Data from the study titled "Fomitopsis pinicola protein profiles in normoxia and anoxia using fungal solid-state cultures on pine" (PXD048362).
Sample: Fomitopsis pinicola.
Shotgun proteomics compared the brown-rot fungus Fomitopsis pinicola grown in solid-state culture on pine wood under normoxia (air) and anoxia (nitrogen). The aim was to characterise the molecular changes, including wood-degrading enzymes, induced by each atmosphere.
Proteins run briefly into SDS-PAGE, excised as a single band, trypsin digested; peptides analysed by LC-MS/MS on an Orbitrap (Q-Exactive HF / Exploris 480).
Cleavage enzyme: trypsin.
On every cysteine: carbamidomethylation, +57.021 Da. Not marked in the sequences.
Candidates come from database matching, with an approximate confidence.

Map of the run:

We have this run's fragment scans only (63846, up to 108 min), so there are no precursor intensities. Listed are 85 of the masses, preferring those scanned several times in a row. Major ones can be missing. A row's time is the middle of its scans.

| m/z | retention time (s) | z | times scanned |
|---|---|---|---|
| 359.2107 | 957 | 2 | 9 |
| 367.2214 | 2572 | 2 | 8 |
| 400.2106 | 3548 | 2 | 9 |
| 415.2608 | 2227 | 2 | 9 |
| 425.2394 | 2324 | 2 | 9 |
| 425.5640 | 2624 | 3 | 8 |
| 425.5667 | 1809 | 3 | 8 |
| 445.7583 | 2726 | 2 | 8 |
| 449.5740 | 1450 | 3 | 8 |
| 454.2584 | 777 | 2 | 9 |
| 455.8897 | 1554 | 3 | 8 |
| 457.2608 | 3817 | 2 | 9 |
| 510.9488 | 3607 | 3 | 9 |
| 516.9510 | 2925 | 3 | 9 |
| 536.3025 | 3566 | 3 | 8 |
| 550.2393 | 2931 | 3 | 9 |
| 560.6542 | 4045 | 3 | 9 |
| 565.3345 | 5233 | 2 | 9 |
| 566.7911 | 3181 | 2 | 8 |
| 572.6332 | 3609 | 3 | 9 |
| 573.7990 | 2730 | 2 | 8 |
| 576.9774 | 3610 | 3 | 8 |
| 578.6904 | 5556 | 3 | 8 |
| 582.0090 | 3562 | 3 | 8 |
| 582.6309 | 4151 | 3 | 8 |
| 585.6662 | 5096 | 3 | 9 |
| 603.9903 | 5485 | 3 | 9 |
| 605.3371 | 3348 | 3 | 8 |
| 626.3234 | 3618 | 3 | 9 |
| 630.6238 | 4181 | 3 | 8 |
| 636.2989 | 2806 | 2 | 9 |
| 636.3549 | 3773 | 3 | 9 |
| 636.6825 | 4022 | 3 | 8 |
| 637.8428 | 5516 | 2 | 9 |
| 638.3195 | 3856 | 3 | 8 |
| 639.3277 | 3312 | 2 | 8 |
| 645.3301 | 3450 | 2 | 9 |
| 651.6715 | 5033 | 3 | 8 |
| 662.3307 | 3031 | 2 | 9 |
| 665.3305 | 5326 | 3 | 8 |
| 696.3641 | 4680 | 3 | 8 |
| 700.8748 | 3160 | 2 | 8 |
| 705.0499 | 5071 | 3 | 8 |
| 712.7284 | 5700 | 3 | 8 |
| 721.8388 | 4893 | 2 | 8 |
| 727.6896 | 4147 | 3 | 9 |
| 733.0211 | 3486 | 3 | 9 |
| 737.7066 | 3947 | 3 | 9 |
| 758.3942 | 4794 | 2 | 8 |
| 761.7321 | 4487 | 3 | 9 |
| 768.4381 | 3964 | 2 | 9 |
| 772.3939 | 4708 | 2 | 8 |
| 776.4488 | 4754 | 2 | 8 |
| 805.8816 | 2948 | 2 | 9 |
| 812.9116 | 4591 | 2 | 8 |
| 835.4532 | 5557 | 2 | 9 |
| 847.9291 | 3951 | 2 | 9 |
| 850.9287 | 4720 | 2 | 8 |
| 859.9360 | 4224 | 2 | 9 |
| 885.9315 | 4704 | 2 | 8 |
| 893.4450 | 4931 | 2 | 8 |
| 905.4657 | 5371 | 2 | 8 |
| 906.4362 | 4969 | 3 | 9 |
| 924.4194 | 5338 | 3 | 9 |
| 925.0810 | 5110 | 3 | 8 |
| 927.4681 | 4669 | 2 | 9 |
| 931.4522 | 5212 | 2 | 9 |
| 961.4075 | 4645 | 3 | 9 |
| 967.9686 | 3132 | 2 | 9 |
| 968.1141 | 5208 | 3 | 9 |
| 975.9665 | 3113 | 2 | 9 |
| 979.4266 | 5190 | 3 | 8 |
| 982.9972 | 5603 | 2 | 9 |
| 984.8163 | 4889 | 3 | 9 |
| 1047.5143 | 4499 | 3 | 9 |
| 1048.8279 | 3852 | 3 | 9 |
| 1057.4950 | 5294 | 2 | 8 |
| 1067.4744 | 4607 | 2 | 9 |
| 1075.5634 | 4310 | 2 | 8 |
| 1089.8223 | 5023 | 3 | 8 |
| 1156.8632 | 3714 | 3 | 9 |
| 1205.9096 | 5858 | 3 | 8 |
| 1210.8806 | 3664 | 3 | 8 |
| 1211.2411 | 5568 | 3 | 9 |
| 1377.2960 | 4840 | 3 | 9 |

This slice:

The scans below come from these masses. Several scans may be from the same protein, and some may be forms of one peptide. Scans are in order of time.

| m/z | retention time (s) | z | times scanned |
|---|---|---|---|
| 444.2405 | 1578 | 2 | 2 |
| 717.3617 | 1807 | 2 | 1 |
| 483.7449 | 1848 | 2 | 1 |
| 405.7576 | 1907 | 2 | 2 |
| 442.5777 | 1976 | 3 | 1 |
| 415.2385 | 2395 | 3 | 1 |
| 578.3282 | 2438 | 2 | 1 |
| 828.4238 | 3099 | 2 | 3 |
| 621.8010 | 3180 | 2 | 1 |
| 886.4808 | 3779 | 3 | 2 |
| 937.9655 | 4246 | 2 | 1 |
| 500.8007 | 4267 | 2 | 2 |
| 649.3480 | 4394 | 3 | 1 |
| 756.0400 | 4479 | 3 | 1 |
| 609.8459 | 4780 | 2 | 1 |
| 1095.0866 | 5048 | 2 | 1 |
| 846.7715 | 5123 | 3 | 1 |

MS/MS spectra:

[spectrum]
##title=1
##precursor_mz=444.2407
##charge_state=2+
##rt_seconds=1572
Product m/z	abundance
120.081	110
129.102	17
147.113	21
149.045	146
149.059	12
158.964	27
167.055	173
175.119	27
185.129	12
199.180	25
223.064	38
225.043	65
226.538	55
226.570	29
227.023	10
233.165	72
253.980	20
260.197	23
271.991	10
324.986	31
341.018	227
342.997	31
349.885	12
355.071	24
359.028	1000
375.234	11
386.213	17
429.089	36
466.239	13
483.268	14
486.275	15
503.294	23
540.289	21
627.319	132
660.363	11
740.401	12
Proposed sequence: FLSGPPGGR [confident, 99%]
Protein: HCP-like protein (FOMPIDRAFT_1143800, S8EC46, Fomitopsis schrenkii)
Interpreted peaks:
ion	m/z
immonium F	120.081
y1	175.119
a2	233.165
y4	386.213
y5-NH3	466.239
y5	483.268
y6	540.289
y7	627.319
y8	740.401

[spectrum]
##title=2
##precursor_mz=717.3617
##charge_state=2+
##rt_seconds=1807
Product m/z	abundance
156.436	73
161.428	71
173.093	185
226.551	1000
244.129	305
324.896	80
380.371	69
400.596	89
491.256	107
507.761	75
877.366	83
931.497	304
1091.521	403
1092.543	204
Proposed sequence: TAAVCGGNVLTSQR [fairly confident, 90%]
Protein: Hydantoinase B/oxoprolinase domain-containing protein (FOMPIDRAFT_1057657, S8G3D3, Fomitopsis schrenkii)
Interpreted peaks:
ion	m/z
b2	173.093
b3	244.129
y4	491.256
y9	931.497
y10	1091.521

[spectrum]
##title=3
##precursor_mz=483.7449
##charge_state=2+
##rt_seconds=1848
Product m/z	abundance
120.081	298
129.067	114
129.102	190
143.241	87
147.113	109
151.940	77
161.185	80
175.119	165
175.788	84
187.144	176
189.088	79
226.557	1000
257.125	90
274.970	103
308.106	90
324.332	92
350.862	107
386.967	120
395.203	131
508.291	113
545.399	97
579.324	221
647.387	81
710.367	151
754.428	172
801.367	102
Proposed sequence: GAQMALGYR [confident, 99%]
Protein: HCP-like protein (FOMPIDRAFT_1143800, S8EC46, Fomitopsis schrenkii)
Interpreted peaks:
ion	m/z
b2	129.067
y1	175.119
b3	257.125
y3	395.203
y4	508.291
y5	579.324
y6	710.367

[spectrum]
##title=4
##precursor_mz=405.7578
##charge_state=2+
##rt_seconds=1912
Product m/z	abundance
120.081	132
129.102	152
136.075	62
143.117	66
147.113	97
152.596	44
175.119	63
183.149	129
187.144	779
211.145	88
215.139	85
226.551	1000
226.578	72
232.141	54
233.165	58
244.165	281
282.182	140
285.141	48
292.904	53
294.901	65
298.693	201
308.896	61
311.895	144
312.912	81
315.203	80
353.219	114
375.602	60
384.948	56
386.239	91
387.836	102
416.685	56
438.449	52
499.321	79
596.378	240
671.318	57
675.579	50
Proposed sequence: TLPLAAPK [confident, 99%]
Protein: HCP-like protein (FOMPIDRAFT_1143800, S8EC46, Fomitopsis schrenkii)
Interpreted peaks:
ion	m/z
y1-H2O	129.102
y1	147.113
a2	187.144
b2	215.139
y2	244.165
int PLA	282.182
y6 2+	298.693
y3	315.203
int PLAA	353.219
y4	386.239
y5	499.321
y6	596.378

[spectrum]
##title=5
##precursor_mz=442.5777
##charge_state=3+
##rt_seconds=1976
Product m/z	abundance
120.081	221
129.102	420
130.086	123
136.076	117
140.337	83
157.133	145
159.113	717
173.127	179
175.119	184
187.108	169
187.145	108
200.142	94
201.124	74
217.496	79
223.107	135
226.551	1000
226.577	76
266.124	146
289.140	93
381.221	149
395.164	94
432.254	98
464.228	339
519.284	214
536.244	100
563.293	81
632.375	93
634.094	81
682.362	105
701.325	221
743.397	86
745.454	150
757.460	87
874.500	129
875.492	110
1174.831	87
Proposed sequence: SVAGHEILSGSLR [confident, 99%]
Protein: Cytochrome P450 (FOMPIDRAFT_1054643, S8F7S9, Fomitopsis schrenkii)
Interpreted peaks:
ion	m/z
a2	159.113
y1	175.119
b2	187.108
int AGH	266.124
int AGHE	395.164
y4	432.254
y5	519.284
y6	632.375
y7	745.454
y8	874.500

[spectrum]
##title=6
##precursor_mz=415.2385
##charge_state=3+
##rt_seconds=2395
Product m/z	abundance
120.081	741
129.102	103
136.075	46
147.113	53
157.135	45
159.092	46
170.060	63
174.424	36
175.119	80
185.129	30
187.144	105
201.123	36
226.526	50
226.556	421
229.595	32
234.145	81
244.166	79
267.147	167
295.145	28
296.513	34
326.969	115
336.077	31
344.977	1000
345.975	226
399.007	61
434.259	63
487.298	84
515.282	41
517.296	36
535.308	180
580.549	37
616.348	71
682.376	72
Proposed sequence: KGETVLEALQR [fairly confident, 90%]
Protein: GYF domain-containing protein (DAEQUDRAFT_225290, A0A165R028, Daedalea quercina)
Interpreted peaks:
ion	m/z
y1	175.119
y4	487.298
b5	515.282
y5	616.348

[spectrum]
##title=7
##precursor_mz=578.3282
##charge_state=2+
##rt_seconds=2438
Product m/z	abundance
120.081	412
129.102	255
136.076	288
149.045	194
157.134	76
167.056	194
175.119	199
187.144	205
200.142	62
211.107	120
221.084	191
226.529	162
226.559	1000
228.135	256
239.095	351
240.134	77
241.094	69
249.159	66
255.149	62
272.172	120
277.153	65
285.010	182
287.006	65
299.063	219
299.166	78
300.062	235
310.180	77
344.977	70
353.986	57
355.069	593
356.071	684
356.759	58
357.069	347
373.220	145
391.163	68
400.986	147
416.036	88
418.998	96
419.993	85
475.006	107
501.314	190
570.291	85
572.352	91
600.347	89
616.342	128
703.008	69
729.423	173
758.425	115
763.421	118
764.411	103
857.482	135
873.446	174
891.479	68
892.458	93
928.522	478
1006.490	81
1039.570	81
Proposed sequence: VQAQLDAVVGR [confident, 99%]
Protein: Cytochrome P450 (FOMPIDRAFT_1054643, S8F7S9, Fomitopsis schrenkii)
Interpreted peaks:
ion	m/z
y1	175.119
a2	200.142
b2-NH3	211.107
b2	228.135
y5	501.314
y6	616.342
y7	729.423
y8	857.482
y9	928.522
Likely interfering peptide: FDQYNITPR (2+), giving y2 272.172, y3 373.220, b3 391.163, y5 600.347, y8 1006.490

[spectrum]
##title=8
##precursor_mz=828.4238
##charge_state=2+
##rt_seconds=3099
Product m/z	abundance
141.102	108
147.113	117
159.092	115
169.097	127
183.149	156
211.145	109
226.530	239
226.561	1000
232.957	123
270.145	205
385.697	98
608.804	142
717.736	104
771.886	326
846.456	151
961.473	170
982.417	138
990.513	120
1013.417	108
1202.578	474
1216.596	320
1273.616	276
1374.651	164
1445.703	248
Proposed sequence: IPATGPSADGGTGWQIK [confident, 99%]
Protein: HpcH/HpaI aldolase/citrate lyase domain-containing protein (FOMPIDRAFT_1165948, S8E3M1, Fomitopsis schrenkii)
Interpreted peaks:
ion	m/z
int PA-CO	141.102
y1	147.113
immonium W	159.092
int PA	169.097
a2	183.149
b2	211.145
int PAT	270.145
y12 2+	608.804
y16 2+	771.886
y8	846.456
y9	961.473
y12	1216.596
y13	1273.616
y14	1374.651
y15	1445.703

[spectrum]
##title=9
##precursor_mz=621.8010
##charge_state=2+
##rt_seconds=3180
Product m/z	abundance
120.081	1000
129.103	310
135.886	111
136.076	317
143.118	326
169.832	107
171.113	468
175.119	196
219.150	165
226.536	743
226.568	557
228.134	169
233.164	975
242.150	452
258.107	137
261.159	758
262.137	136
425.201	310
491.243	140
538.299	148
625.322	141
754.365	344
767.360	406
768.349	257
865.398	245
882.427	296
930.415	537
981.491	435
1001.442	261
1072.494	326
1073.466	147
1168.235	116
Proposed sequence: VAAAYFENAMR [confident, 99%]
Protein: HCP-like protein (FOMPIDRAFT_1143800, S8EC46, Fomitopsis schrenkii)
Interpreted peaks:
ion	m/z
immonium F	120.081
immonium Y	136.076
a2	143.118
b2	171.113
y1	175.119
b3	242.150
y4	491.243
y6	767.360
y7	930.415
y8	1001.442
y9	1072.494

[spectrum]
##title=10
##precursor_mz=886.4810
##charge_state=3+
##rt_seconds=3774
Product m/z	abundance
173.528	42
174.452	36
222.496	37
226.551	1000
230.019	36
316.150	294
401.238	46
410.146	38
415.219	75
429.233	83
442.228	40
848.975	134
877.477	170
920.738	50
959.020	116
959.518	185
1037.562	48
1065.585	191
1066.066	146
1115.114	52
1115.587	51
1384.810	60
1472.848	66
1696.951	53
Proposed sequence: LSDLVGGVYGPGASSASTGLQAGRPVIK [fairly confident, 90%]
Protein: HCP-like protein (FOMPIDRAFT_1143800, S8EC46, Fomitopsis schrenkii)
Interpreted peaks:
ion	m/z
b3	316.150
b4	429.233
y18 2+	848.975
y19 2+	877.477
y20 2+	959.020
y20 2+ 13C	959.518
y23 2+	1065.585
y24 2+	1115.114
b12	1115.587
y14	1384.810
y18	1696.951

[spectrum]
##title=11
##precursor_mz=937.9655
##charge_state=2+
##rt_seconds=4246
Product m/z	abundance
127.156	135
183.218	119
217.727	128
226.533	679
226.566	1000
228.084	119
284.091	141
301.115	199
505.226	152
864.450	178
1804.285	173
Proposed sequence: GNEVAQNNLAFVLDQDK [tentative, 60%]; alternatively none of these [tentative, 40%]
Protein: HCP-like protein (FOMPIDRAFT_1143800, S8EC46, Fomitopsis schrenkii), if the peptide is right
Interpreted peaks:
ion	m/z
b3-NH3	284.091
b3	301.115
y4	505.226
y7	864.450

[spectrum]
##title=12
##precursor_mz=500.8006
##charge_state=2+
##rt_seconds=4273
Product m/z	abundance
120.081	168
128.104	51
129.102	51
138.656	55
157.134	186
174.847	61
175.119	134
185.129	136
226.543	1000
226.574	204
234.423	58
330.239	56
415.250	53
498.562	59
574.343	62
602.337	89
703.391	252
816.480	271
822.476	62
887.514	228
Proposed sequence: LALTQWIR [confident, 99%]
Protein: HCP-like protein (FOMPIDRAFT_1143800, S8EC46, Fomitopsis schrenkii)
Interpreted peaks:
ion	m/z
a2	157.134
y1	175.119
b2	185.129
y4	602.337
y5	703.391
y6	816.480
y7	887.514

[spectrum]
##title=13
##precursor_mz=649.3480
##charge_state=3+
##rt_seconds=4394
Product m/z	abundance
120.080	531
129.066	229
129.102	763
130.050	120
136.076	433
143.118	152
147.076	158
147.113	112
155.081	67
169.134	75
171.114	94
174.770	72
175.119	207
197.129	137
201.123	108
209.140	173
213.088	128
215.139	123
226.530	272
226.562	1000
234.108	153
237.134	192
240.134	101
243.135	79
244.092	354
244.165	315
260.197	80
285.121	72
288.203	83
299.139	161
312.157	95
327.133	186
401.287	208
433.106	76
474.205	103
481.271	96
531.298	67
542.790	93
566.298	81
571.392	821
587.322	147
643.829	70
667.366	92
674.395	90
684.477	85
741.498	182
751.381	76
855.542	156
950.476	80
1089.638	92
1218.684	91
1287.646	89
Proposed sequence: GADLNEKESFNGLGIILR [confident, 99%]
Protein: HCP-like protein (FOMPIDRAFT_1143800, S8EC46, Fomitopsis schrenkii)
Interpreted peaks:
ion	m/z
immonium F	120.080
b2	129.066
y1	175.119
b3	244.092
y2	288.203
y3	401.287
y5	571.392
y6	684.477
y7	741.498
y8	855.542
y10	1089.638
y11	1218.684

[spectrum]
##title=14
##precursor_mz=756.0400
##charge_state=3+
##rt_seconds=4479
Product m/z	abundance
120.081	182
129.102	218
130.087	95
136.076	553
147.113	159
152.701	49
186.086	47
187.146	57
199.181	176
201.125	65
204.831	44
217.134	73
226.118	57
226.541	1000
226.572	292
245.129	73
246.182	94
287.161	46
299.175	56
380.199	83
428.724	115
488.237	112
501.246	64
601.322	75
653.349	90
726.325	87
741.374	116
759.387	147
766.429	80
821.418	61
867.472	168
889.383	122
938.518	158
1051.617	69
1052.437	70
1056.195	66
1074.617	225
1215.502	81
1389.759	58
Proposed sequence: HGSPFEAYYYLATIQAAHAR [fairly confident, 90%]
Protein: HCP-like protein (FOMPIDRAFT_1143800, S8EC46, Fomitopsis schrenkii)
Interpreted peaks:
ion	m/z
immonium F	120.081
immonium Y	136.076
y6	653.349
b7	726.325
y7	766.429
y8	867.472
b8	889.383
y9	938.518
y10	1051.617
b9	1052.437
b10	1215.502

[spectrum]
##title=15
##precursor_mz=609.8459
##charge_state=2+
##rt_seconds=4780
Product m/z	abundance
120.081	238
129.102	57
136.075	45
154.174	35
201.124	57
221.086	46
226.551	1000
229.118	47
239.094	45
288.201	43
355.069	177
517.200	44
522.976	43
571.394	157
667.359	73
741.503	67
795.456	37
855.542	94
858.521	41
Compared with scan 13, this peptide measures about 727.34 Da lighter. Shared peaks include scan 13's y2, y5, y7 and y8.
Proposed sequence: ESFNGLGIILR [fairly confident, 90%]
Protein: HCP-like protein (FOMPIDRAFT_1143800, S8EC46, Fomitopsis schrenkii)
Interpreted peaks:
ion	m/z
immonium F	120.081
y2	288.201
b5-H2O	517.200
y5	571.394
y7	741.503
y8	855.542

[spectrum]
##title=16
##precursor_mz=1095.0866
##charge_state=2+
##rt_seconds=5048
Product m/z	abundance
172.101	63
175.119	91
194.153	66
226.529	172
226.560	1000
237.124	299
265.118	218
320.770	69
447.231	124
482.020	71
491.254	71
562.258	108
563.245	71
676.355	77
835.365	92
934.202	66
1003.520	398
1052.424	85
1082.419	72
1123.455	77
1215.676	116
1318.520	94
Proposed sequence: YVLDAGAQGVLVPMVSTAAQAK [tentative, 60%]; alternatively none of these [tentative, 40%]
Protein: HpcH/HpaI aldolase/citrate lyase domain-containing protein (FOMPIDRAFT_1165948, S8E3M1, Fomitopsis schrenkii), if the peptide is right
Interpreted peaks:
ion	m/z
b4	491.254
y7	676.355
y10	1003.520
y12	1215.676

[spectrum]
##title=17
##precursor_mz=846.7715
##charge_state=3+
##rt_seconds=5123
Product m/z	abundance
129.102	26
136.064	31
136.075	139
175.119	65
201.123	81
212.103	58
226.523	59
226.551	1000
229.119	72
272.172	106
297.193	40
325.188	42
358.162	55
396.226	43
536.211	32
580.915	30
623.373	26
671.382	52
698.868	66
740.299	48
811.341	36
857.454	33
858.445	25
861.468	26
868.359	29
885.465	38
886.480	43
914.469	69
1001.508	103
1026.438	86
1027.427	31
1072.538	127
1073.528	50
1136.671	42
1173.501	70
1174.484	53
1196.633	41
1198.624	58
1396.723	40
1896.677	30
Proposed sequence: IFYQGSIYGLPGGIASGGEGASAIPR [fairly confident, 90%]
Protein: HCP-like protein (FOMPIDRAFT_1143800, S8EC46, Fomitopsis schrenkii)
Interpreted peaks:
ion	m/z
immonium Y	136.075
y1	175.119
int PGG	212.103
y2	272.172
int GLPG	325.188
a3	396.226
y7	671.382
y16 2+	698.868
y9	857.454
y10	914.469
y11	1001.508
y12	1072.538
y16	1396.723
Likely interfering peptide: DLEYFSQAGFDMDR (2+), giving b2 229.119, b3 358.162, y4 536.211, y6 740.299, y7 811.341, y9 1026.438, y10 1173.501

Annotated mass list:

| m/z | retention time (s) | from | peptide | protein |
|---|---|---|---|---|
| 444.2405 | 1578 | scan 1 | FLSGPPGGR | HCP-like protein (S8EC46) |
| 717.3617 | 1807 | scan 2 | TAAVCGGNVLTSQR | Hydantoinase B/oxoprolinase domain-containing protein (S8G3D3) |
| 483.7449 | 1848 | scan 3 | GAQMALGYR | HCP-like protein (S8EC46) |
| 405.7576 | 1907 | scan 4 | TLPLAAPK | HCP-like protein (S8EC46) |
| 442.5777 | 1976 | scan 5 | SVAGHEILSGSLR | Cytochrome P450 (S8F7S9) |
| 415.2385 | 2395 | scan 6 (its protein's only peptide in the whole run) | KGETVLEALQR | GYF domain-containing protein (A0A165R028) (rests on one peptide) |
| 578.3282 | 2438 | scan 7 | VQAQLDAVVGR | Cytochrome P450 (S8F7S9) |
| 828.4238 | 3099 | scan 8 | IPATGPSADGGTGWQIK | HpcH/HpaI aldolase/citrate lyase domain-containing protein (S8E3M1) |
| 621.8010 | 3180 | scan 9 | VAAAYFENAMR | HCP-like protein (S8EC46) |
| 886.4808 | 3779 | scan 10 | LSDLVGGVYGPGASSASTGLQAGRPVIK | HCP-like protein (S8EC46) |
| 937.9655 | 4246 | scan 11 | GNEVAQNNLAFVLDQDK (uncertain) | HCP-like protein (S8EC46), if the peptide is right |
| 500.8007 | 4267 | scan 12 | LALTQWIR | HCP-like protein (S8EC46) |
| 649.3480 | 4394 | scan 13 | GADLNEKESFNGLGIILR | HCP-like protein (S8EC46) |
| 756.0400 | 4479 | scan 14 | HGSPFEAYYYLATIQAAHAR | HCP-like protein (S8EC46) |
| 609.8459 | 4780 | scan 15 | ESFNGLGIILR | HCP-like protein (S8EC46) |
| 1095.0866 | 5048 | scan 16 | YVLDAGAQGVLVPMVSTAAQAK (uncertain) | HpcH/HpaI aldolase/citrate lyase domain-containing protein (S8E3M1), if the peptide is right |
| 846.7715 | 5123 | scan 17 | IFYQGSIYGLPGGIASGGEGASAIPR | HCP-like protein (S8EC46) |

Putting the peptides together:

- Scans 1, 3, 4, 9, 10, 12, 13, 14, 15 and 17: 10 peptides of HCP-like protein (FOMPIDRAFT_1143800, S8EC46, Fomitopsis schrenkii). These scans cover residues 235-243, 272-316, 352-377, 449-466, 510-540 and 639-646 of its 933 residues. Scan 11 may belong here too.
- Scans 5 and 7: 2 peptides of Cytochrome P450 (FOMPIDRAFT_1054643, S8F7S9, Fomitopsis schrenkii). These scans cover residues 103-115 and 318-328 of its 497 residues.